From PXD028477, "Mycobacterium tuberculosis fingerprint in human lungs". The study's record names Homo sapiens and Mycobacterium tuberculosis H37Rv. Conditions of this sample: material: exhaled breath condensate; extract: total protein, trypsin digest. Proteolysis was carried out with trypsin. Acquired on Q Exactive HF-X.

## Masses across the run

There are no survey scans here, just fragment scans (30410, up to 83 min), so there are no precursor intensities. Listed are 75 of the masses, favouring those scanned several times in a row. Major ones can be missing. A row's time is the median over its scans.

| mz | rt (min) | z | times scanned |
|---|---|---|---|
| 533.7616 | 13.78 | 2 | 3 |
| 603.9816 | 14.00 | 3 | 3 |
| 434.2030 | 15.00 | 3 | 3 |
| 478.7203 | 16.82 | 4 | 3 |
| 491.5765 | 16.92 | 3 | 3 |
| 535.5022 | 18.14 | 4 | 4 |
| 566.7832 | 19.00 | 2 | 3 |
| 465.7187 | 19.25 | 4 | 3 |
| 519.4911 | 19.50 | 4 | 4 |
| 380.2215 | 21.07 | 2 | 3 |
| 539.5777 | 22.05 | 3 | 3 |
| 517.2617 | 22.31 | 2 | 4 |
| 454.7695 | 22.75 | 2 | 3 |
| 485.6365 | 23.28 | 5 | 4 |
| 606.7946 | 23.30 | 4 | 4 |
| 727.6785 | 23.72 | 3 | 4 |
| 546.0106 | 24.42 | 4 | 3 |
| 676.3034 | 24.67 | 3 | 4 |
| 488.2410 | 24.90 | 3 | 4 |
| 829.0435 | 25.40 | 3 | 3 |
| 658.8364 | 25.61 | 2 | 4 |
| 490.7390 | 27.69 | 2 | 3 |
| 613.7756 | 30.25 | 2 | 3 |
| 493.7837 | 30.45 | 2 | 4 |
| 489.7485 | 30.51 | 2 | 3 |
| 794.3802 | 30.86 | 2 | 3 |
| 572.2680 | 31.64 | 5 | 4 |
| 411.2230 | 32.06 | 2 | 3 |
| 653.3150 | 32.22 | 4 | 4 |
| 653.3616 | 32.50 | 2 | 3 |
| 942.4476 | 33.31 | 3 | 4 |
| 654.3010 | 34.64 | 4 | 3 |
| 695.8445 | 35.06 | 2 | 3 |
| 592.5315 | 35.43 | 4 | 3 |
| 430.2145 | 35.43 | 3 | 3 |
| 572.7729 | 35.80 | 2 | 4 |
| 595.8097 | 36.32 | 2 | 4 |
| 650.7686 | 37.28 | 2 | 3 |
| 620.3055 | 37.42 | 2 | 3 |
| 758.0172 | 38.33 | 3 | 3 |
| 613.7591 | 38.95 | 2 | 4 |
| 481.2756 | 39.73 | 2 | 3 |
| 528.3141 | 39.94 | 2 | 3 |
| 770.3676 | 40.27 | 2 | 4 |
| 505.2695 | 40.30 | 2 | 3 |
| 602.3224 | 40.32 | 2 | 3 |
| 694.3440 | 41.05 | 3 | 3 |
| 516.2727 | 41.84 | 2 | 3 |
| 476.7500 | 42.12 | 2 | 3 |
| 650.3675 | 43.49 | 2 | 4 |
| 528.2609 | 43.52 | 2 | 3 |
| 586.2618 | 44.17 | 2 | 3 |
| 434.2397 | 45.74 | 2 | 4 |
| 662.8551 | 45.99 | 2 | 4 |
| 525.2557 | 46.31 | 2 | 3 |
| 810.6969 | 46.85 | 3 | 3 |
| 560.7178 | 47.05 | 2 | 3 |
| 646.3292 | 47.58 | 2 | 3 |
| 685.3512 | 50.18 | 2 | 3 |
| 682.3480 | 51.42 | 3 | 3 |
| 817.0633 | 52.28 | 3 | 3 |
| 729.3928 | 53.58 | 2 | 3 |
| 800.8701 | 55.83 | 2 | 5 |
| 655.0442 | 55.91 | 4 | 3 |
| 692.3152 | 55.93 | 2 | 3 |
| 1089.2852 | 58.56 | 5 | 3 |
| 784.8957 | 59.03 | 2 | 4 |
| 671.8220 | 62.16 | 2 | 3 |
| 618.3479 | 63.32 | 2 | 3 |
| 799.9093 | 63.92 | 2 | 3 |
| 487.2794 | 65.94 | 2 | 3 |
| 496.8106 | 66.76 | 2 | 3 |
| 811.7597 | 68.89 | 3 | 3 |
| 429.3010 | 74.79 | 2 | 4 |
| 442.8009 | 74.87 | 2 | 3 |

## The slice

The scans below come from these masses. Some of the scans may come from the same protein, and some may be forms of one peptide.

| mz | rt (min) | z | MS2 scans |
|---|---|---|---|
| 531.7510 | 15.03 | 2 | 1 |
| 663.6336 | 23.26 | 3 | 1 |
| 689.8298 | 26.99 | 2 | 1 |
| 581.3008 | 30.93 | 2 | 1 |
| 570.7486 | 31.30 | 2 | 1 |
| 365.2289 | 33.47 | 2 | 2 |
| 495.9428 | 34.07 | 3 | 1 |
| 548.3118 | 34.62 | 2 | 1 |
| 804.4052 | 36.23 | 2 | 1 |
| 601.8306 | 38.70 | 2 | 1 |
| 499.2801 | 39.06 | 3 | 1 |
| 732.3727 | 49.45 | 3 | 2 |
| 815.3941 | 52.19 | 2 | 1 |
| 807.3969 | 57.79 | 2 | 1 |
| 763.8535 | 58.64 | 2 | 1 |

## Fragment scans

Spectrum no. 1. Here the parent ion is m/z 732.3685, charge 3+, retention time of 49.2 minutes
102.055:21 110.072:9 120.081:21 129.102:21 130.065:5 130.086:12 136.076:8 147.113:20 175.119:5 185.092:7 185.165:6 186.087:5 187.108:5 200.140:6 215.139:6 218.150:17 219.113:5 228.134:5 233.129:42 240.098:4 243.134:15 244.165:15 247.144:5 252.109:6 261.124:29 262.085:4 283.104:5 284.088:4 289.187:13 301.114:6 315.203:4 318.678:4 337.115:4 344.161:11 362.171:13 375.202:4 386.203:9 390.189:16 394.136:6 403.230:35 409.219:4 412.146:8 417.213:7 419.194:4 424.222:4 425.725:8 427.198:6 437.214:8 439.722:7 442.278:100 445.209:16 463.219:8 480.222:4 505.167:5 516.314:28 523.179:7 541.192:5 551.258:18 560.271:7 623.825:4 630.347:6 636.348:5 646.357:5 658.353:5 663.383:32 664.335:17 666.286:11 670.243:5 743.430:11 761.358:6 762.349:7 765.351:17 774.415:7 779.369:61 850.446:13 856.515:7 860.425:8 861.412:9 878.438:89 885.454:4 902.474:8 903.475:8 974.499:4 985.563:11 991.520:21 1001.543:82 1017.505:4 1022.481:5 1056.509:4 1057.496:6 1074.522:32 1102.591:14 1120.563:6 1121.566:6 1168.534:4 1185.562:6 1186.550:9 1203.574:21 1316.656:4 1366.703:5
Best candidate: none found

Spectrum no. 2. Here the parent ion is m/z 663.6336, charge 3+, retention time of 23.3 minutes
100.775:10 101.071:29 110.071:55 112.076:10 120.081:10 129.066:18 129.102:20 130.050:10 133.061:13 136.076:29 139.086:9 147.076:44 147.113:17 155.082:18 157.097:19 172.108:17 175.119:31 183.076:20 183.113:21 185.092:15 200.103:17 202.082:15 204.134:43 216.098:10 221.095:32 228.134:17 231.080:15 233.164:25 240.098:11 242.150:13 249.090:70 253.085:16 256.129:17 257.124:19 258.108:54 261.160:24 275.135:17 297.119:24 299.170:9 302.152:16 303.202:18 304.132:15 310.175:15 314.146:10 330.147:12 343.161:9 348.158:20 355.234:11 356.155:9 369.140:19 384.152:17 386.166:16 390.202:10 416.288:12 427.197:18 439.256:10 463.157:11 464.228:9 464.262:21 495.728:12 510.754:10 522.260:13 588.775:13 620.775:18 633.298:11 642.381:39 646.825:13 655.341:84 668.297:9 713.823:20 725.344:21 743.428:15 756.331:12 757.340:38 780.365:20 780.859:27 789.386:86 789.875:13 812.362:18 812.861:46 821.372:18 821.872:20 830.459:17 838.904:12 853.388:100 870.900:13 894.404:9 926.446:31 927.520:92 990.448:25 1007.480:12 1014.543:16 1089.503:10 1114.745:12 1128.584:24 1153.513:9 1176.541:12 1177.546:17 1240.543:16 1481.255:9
Best candidate: M[Oxidation]TVQSSVSYHPYEM[Oxidation]AAR (prob. 0.99)
From: Hydroxymycolate synthase MmaA4 (mmaA4, Q79FX8)
Fragment ions:
101.071  imm Q
110.071  imm H
136.076  imm Y
175.119  y1+
185.092  b2-CH4SO+
221.095  a2+
231.080  b2-H2O+
249.090  b2+
330.147  b3-H2O+
348.158  b3+
427.197  y7++
464.228  y4+
495.728  y8++
588.775  y10-CH4SO++
620.775  y10++
713.823  y12++
725.344  y13-CH4SO++
756.331  y6+
757.340  y13++
789.386  y7-CH4SO+
812.362  y14-H2O++
812.861  y14-NH3++
821.372  y14++
821.872  y14++ M+1
838.904  y15-CH4SO++
853.388  y7+
870.900  y15++
926.446  y8-CH4SO+
990.448  y8+
1153.513  y9+
1176.541  y10-CH4SO+
1177.546  y10-CH4SO+ M+1
1240.543  y10+
Likely also present: QANSPSTPELVGK (2+), giving y1+ 147.113, b2+ 200.103, y2+ 204.134, y3+ 303.202, b3+ 314.146, y4+ 416.288, y6+ 642.381, y7+ 743.428, y8+ 830.459, y9+ 927.520, y10+ 1014.543, y11+ 1128.584

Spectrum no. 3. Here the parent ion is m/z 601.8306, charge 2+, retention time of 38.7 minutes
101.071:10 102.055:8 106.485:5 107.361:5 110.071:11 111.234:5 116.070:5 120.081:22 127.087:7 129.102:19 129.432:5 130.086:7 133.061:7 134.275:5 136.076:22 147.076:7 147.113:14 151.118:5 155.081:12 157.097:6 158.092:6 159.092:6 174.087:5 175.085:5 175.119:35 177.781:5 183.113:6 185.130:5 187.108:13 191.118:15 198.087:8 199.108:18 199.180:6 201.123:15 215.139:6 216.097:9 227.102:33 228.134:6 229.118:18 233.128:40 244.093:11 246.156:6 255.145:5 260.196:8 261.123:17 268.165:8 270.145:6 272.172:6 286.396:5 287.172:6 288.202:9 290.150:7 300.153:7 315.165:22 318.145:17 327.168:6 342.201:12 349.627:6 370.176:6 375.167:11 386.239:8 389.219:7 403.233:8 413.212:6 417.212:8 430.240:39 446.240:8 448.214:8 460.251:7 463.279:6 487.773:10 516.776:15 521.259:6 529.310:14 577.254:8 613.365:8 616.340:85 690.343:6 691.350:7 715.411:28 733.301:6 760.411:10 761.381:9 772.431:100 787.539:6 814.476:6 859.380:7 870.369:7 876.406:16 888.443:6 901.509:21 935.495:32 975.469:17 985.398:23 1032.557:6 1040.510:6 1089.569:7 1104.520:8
Best candidate: LGPYGVSVPSAR (prob. 0.99)
From: Trehalase (Rv2402, P71741)
Fragment ions:
136.076  imm Y
158.092  y1-NH3+
175.119  y1+
246.156  y2+
268.165  b3+
318.145  int(GPY)
375.167  int(GPYG)
417.212  int(PYGV)
430.240  y4+
516.776  y10++
529.310  y5+
616.340  y6+
715.411  y7+
772.431  y8+
935.495  y9+
1032.557  y10+
1089.569  y11+

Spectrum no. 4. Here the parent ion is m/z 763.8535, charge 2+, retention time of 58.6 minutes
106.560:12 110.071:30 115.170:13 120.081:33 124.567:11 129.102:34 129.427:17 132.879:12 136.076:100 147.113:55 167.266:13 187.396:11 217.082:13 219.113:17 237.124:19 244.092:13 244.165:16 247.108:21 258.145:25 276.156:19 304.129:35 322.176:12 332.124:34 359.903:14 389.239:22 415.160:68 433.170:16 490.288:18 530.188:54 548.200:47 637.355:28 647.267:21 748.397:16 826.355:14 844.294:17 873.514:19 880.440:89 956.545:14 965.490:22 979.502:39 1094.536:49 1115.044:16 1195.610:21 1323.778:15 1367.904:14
Best candidate: [Gln->pyro-Glu]-QGYTDVDQFTLEK (prob. 0.99)
From: Cyclopropane mycolic acid synthase 3 (pcaA, P9WPB3)
Fragment ions:
120.081  imm F
129.102  y1-H2O+
136.076  imm Y
147.113  y1+
217.082  int(TD)
244.092  int(DQ)
258.145  y2-H2O+
276.156  y2+
304.129  a3+
332.124  b3+
389.239  y3+
415.160  b4-H2O+
433.170  b4+
490.288  y4+
530.188  b5-H2O+
548.200  b5+
637.355  y5+
647.267  b6+
880.440  y7+
979.502  y8+
1094.536  y9+

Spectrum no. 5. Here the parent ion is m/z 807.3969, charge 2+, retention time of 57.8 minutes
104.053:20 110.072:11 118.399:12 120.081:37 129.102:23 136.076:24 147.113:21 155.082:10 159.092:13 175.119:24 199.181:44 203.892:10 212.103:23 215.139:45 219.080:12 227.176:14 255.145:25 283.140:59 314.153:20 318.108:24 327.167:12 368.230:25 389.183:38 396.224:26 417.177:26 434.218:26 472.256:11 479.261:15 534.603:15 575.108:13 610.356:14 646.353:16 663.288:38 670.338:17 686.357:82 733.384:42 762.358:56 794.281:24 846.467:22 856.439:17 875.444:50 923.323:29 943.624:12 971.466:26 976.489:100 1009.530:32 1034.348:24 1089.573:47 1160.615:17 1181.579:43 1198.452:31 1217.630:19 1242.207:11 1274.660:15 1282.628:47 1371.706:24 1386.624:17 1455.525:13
Best candidate: MSLTGDYLSATDALR (prob. 0.99)
From: Probable enoyl-CoA hydratase EchA16 (Enoyl hydrase) (Unsaturated acyl-CoA hydratase) (Crotonase) (echA16, I6YEH6)
Fragment ions:
104.053  imm M
136.076  imm Y
175.119  y1+
219.080  b2+
314.153  b3-H2O+
646.353  y6+
733.384  y7+
846.467  y8+
1009.530  y9+
1181.579  y11+
1282.628  y12+
Likely also present: LLDNWDSVTSTFSK (2+), giving y1+ 147.113, b2+ 227.176, y6+ 670.338, y8+ 856.439, y9+ 971.466, y12+ 1386.624

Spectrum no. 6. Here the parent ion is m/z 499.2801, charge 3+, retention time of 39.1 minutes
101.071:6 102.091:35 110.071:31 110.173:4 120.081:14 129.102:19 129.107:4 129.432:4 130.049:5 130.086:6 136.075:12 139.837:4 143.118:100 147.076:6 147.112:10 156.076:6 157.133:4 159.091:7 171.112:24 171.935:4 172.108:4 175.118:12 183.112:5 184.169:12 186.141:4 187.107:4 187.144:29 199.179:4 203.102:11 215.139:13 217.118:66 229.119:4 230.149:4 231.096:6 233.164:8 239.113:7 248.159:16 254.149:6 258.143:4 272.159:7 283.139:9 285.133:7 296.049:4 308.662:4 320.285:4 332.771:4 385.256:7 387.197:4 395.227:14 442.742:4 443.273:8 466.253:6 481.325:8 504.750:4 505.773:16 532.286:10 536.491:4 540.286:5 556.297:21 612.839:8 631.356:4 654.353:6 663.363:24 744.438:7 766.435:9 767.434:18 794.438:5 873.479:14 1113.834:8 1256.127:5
Best candidate: GLTLTHELVHFTK (prob. 0.99)
From: Cyclopropane mycolic acid synthase 3 (pcaA, P9WPB3)
Fragment ions:
110.071  imm H
120.081  imm F
129.102  y1-H2O+
130.086  y1-NH3+
143.118  a2+
147.112  y1+
171.112  b2+
187.144  int(LT-CO)
215.139  int(LT)
230.149  y2-H2O+
239.113  int(TH)
248.159  y2+
254.149  b3-H2O+
272.159  b3+
285.133  int(HF)
395.227  y3+
505.773  y8++
532.286  y4+
556.297  y9++
612.839  y10++
631.356  y5+
654.353  y11-H2O++
663.363  y11++
744.438  y6+
873.479  y7+

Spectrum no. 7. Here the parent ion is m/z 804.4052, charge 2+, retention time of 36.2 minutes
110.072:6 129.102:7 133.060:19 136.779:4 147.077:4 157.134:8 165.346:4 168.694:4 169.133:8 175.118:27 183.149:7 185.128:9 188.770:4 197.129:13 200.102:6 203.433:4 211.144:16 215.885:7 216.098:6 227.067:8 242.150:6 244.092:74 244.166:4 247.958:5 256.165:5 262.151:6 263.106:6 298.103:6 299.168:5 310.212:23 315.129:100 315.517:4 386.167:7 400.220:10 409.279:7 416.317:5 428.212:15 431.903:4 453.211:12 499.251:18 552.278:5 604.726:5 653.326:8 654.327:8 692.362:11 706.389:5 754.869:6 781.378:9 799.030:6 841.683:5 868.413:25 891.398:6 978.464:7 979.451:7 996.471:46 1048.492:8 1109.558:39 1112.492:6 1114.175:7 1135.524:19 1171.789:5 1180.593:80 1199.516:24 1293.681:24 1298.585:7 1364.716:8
Best candidate: DQAIAIQSQTVYDR (prob. 0.99)
From: Cyclopropane mycolic acid synthase 3 (pcaA, P9WPB3)
Fragment ions:
157.134  int(AI-CO)
175.118  y1+
185.128  int(AI)
200.102  int(QA)
216.098  a2+
227.067  b2-NH3+
242.150  int(IQ)
244.092  b2+
256.165  int(AIA)
298.103  b3-NH3+
315.129  b3+
400.220  a4+
428.212  b4+
453.211  y3+
499.251  b5+
552.278  y4+
653.326  y5+
781.378  y6+
868.413  y7+
978.464  y8-H2O+
979.451  y8-NH3+
996.471  y8+
1109.558  y9+
1180.593  y10+
1293.681  y11+
1364.716  y12+

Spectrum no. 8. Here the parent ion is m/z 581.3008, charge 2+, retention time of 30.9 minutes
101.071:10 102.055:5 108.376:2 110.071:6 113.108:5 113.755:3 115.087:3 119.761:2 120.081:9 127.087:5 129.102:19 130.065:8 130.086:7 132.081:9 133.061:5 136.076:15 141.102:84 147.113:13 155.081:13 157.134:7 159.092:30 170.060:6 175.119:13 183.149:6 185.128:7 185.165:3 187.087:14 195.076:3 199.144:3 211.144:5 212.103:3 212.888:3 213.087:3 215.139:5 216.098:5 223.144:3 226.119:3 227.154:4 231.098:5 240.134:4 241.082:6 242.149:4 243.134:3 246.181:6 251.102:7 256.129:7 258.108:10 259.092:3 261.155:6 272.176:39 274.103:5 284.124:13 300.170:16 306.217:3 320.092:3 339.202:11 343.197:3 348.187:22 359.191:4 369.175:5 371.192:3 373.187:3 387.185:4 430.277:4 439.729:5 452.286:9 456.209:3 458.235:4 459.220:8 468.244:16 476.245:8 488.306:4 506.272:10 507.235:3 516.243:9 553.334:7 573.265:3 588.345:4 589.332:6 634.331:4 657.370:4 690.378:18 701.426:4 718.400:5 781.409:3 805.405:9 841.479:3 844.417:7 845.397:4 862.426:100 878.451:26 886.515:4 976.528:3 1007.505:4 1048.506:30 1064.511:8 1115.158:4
Best candidate: IWGDTLQSNK (prob. 0.99)
From: Hydroxymycolate synthase MmaA4 (mmaA4, Q79FX8)
Fragment ions:
101.071  imm Q
129.102  y1-H2O+
130.086  y1-NH3+
147.113  y1+
159.092  imm W
261.155  y2+
272.176  a2+
274.103  int(GDT)
300.170  b2+
343.197  int(TLQ)
348.187  y3+
387.185  int(GDTL)
458.235  y4-H2O+
459.220  y4-NH3+
476.245  y4+
516.243  y9-NH3++
573.265  b5+
589.332  y5+
690.378  y6+
805.405  y7+
844.417  y8-H2O+
845.397  y8-NH3+
862.426  y8+
1048.506  y9+

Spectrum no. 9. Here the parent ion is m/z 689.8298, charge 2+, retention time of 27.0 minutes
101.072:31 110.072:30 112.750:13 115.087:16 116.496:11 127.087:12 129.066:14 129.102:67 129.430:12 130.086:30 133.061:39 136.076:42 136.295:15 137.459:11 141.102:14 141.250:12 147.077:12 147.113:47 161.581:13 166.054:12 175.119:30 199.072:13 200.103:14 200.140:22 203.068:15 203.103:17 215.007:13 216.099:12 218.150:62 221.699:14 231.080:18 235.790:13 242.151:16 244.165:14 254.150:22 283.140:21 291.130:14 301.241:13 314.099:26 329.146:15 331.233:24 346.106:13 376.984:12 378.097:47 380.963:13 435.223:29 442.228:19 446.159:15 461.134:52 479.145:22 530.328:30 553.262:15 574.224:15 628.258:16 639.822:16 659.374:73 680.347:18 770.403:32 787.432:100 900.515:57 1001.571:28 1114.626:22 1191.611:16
Best candidate: DDM[Oxidation]TLQEAQIAK (prob. 0.99)
From: Cyclopropane mycolic acid synthase 3 (pcaA, P9WPB3) (or a close relative)
Fragment ions:
101.072  imm Q
129.102  y1-H2O+
130.086  y1-NH3+
147.113  y1+
200.103  int(AQ)
200.140  y2-H2O+
203.068  a2+
218.150  y2+
242.151  int(LQ)
314.099  b3-CH4SO+
329.146  int(QEA)
331.233  y3+
378.097  b3+
442.228  int(LQEA)
461.134  b4-H2O+
479.145  b4+
530.328  y5+
574.224  b5-H2O+
659.374  y6+
770.403  y7-NH3+
787.432  y7+
900.515  y8+
1001.571  y9+

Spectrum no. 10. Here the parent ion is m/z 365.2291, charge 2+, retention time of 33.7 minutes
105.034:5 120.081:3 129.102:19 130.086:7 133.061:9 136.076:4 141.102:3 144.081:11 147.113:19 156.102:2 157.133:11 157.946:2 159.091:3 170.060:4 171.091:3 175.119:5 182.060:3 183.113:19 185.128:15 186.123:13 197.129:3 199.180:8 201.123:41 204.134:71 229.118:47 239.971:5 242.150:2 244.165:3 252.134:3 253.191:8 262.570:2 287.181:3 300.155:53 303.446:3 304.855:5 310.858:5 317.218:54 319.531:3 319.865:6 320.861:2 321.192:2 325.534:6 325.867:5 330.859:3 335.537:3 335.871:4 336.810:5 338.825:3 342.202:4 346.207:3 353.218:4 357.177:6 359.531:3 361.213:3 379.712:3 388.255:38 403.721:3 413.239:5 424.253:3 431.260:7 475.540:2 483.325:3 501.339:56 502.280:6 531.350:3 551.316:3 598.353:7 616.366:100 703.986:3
Best candidate: IDLALGK (prob. 0.60); else LDLALGK (prob. 0.35)
The I/L forms fit the peaks equally well.
From: Cyclopropane mycolic acid synthase 3 (pcaA, P9WPB3) (or a close relative)
Fragment ions for the first candidate:
129.102  y1-H2O+
130.086  y1-NH3+
147.113  y1+
157.133  int(LA-CO)
185.128  int(LA)
186.123  y2-H2O+
201.123  a2+
204.134  y2+
229.118  b2+
242.150  int(ALG)
300.155  int(DLA)
317.218  y3+
342.202  b3+
388.255  y4+
413.239  b4+
501.339  y5+
598.353  y6-H2O+
616.366  y6+

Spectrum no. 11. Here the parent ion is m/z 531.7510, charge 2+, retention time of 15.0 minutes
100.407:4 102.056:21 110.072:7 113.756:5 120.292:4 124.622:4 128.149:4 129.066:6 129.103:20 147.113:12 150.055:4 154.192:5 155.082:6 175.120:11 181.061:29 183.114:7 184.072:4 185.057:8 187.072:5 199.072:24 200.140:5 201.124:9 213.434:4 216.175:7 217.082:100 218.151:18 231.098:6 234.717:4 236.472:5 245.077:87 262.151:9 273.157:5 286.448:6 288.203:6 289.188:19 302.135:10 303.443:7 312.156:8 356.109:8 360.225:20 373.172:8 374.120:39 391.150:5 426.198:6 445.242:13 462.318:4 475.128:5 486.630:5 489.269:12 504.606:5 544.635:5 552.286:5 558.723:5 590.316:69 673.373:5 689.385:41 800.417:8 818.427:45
Best candidate: DEEVTEAAAK (prob. 0.99)
From: Bifunctional purine biosynthesis protein PurH (purH, P9WHM7)
Fragment ions:
102.056  imm E
129.103  y1-H2O+
147.113  y1+
200.140  y2-H2O+
201.124  y2-NH3+
217.082  a2+
218.151  y2+
231.098  int(TE)
245.077  b2+
289.188  y3+
302.135  int(TEA)
356.109  b3-H2O+
360.225  y4+
373.172  int(TEAA)
374.120  b3+
489.269  y5+
590.316  y6+
689.385  y7+
800.417  y8-H2O+
818.427  y8+

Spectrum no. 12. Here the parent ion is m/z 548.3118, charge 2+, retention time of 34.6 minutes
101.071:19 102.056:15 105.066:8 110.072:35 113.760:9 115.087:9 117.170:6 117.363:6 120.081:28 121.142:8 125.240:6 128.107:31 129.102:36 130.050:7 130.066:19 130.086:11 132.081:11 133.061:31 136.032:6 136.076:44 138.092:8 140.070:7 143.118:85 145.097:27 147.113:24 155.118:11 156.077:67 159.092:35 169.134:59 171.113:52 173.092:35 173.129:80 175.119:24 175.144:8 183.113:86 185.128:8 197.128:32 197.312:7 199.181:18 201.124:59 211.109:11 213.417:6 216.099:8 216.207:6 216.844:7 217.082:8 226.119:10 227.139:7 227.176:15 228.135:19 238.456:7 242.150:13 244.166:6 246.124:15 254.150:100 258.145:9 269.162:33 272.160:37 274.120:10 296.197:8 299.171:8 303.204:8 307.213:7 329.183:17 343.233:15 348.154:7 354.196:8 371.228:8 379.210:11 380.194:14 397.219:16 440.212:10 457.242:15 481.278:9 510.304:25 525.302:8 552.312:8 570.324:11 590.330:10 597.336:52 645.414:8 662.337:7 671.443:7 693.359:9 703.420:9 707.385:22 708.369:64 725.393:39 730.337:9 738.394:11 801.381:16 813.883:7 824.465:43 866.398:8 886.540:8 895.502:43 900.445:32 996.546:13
Best candidate: VTAVQSLQLH (prob. 0.99)
From: Cyclopropane mycolic acid synthase 3 (pcaA, P9WPB3)
Fragment ions:
101.071  imm Q
110.072  imm H
143.118  int(AV-CO)
145.097  int(TA-CO)
156.077  y1+
171.113  int(AV)
173.092  int(TA)
173.129  a2+
183.113  b2-H2O+
201.124  b2+
216.099  int(QS)
228.135  int(VQ)
242.150  int(LQ)
244.166  a3+
254.150  b3-H2O+
269.162  y2+
272.160  b3+
299.171  y5++
329.183  int(QSL)
343.233  a4+
354.196  y6-H2O++
371.228  b4+
379.210  y3-H2O+
380.194  y3-NH3+
397.219  y3+
457.242  int(QSLQ)
481.278  b5-H2O+
510.304  y4+
597.336  y5+
707.385  y6-H2O+
708.369  y6-NH3+
725.393  y6+
824.465  y7+
895.502  y8+
996.546  y9+

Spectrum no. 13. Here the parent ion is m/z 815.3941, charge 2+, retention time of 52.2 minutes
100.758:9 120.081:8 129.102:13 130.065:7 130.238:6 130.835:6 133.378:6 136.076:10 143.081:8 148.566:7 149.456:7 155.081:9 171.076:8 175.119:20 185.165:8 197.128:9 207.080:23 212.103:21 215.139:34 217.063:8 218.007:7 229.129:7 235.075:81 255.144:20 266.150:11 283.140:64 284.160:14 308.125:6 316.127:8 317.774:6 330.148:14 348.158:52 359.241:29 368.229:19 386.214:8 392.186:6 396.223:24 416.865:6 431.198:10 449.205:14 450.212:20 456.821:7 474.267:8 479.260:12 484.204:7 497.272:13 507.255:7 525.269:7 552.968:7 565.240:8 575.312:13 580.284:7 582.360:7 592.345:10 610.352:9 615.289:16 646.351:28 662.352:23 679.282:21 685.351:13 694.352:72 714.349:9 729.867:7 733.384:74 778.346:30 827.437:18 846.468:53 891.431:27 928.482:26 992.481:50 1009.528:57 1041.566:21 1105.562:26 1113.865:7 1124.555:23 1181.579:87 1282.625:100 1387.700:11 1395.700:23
Compared with scan 5, this peptide measures about 15.99 Da heavier. The peaks in common include that scan's y1+, y6+, y7+, y8+, y9+, y11+ and y12+. Moved by the same mass: that scan's b2+ to 235.075.
Best candidate: M[Oxidation]SLTGDYLSATDALR (prob. 0.99)
From: Probable enoyl-CoA hydratase EchA16 (Enoyl hydrase) (Unsaturated acyl-CoA hydratase) (Crotonase) (echA16, I6YEH6)
Fragment ions:
136.076  imm Y
171.076  b2-CH4SO+
175.119  y1+
197.128  int(LT-H2O)
207.080  a2+
215.139  int(LT)
217.063  b2-H2O+
235.075  b2+
284.160  b3-CH4SO+
330.148  b3-H2O+
348.158  b3+
359.241  y3+
431.198  b4-H2O+
449.205  b4+
474.267  y4+
575.312  y5+
646.351  y6+
733.384  y7+
846.468  y8+
1009.528  y9+
1124.555  y10+
1181.579  y11+
1282.625  y12+
1395.700  y13+
Likely also present: ELPGGALTLVNDAGM[Oxidation]R (2+), giving y4+ 450.212, b6+ 525.269, y5+ 565.240, y6+ 679.282, y7+ 778.346, y8+ 891.431, y9+ 992.481, y10+ 1105.562, y14+ 1387.700

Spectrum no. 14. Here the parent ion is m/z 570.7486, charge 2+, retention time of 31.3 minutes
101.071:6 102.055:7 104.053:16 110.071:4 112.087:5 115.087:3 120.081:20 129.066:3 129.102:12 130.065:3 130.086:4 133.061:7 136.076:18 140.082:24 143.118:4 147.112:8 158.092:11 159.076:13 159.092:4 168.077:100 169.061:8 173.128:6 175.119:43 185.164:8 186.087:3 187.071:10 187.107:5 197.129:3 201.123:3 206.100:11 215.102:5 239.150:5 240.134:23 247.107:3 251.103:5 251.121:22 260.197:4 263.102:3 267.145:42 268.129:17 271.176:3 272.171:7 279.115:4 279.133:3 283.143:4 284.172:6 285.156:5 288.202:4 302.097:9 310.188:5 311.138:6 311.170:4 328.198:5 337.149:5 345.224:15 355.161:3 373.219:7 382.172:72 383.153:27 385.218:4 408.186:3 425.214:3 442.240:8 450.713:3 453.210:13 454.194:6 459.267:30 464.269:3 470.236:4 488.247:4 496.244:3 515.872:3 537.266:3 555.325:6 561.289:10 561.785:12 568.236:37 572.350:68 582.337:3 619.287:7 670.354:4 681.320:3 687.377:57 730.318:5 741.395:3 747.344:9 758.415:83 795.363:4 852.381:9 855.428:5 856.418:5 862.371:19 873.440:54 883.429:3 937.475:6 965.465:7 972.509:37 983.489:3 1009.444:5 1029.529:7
Best candidate: MFDQMDTPR (prob. 0.90)
From: Cyclopropane mycolic acid synthase 3 (pcaA, P9WPB3)
Fragment ions:
101.071  imm Q
104.053  imm M
112.087  imm R-NH3
120.081  imm F
158.092  y1-NH3+
175.119  y1+
251.121  a2+
272.171  y2+
279.115  b2+
373.219  y3+
470.236  y4-H2O+
488.247  y4+
619.287  y5+
730.318  y6-NH3+
747.344  y6+
862.371  y7+
1009.444  y8+

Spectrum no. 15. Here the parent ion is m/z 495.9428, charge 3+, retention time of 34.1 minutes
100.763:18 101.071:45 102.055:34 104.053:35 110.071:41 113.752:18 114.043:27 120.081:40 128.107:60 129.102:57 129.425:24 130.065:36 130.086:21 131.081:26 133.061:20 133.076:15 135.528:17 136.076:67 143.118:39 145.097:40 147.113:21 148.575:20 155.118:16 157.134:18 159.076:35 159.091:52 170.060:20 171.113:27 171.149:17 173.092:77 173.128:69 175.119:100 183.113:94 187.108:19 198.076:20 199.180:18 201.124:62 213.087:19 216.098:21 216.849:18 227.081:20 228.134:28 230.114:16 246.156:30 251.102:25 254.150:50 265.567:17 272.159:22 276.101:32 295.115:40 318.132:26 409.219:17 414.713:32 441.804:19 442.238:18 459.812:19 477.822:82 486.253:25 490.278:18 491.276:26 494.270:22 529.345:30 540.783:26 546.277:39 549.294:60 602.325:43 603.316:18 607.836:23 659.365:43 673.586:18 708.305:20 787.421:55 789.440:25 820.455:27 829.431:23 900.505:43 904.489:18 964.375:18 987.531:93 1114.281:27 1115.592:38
Relative to scan 12, this peptide measures about 390.20 Da heavier. Shared peaks include that scan's b2+ and b3+. Shifted by that mass: that scan's y1+ to 546.277 (y4+ here), y2+ to 659.365 (y5+ here), y3+ to 787.421 (y6+ here), y4+ to 900.505 (y7+ here), y5+ to 987.531 (y8+ here).
Best candidate: VTAVQSLQLHYAR (prob. 0.99)
From: Cyclopropane mycolic acid synthase 3 (pcaA, P9WPB3)
Fragment ions:
101.071  imm Q
110.071  imm H
136.076  imm Y
173.128  a2+
175.119  y1+
183.113  b2-H2O+
201.124  b2+
246.156  y2+
254.150  b3-H2O+
272.159  b3+
409.219  y3+
442.238  y7-NH3++
494.270  y8++
546.277  y4+
549.294  y9-H2O++
607.836  y10++
659.365  y5+
787.421  y6+
900.505  y7+
987.531  y8+
1115.592  y9+

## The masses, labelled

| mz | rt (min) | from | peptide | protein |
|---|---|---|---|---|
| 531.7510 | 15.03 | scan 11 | DEEVTEAAAK | purH |
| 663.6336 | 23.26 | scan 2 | M[Oxidation]TVQSSVSYHPYEM[Oxidation]AAR | mmaA4 |
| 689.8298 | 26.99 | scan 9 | DDM[Oxidation]TLQEAQIAK | pcaA (or a close relative) |
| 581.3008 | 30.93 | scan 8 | IWGDTLQSNK | mmaA4 |
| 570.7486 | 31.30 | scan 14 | MFDQMDTPR | pcaA |
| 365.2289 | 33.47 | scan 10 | IDLALGK (I or L uncertain) | pcaA (or a close relative) |
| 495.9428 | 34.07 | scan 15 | VTAVQSLQLHYAR | pcaA |
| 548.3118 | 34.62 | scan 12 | VTAVQSLQLH | pcaA |
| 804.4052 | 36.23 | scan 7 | DQAIAIQSQTVYDR | pcaA |
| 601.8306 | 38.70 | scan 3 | LGPYGVSVPSAR | Rv2402 |
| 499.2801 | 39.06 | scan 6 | GLTLTHELVHFTK | pcaA |
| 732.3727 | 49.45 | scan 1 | unlabelled | - |
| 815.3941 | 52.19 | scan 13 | M[Oxidation]SLTGDYLSATDALR | echA16 |
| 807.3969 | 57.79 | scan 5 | MSLTGDYLSATDALR | echA16 |
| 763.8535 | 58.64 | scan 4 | [Gln->pyro-Glu]-QGYTDVDQFTLEK | pcaA |

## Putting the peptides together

- Scans 2 and 8: 2 peptides of Hydroxymycolate synthase MmaA4 (mmaA4, Q79FX8). These scans cover residues 173-189 and 247-256 of its 301 residues.
- Scans 4, 6, 7, 9, 10, 12, 14 and 15: 8 peptides of Cyclopropane mycolic acid synthase 3 (pcaA, P9WPB3). These scans cover residues 41-59, 106-114, 181-193, 222-234, 248-261 and 275-287 of its 287 residues. 2 of the peptides could also come from a close relative.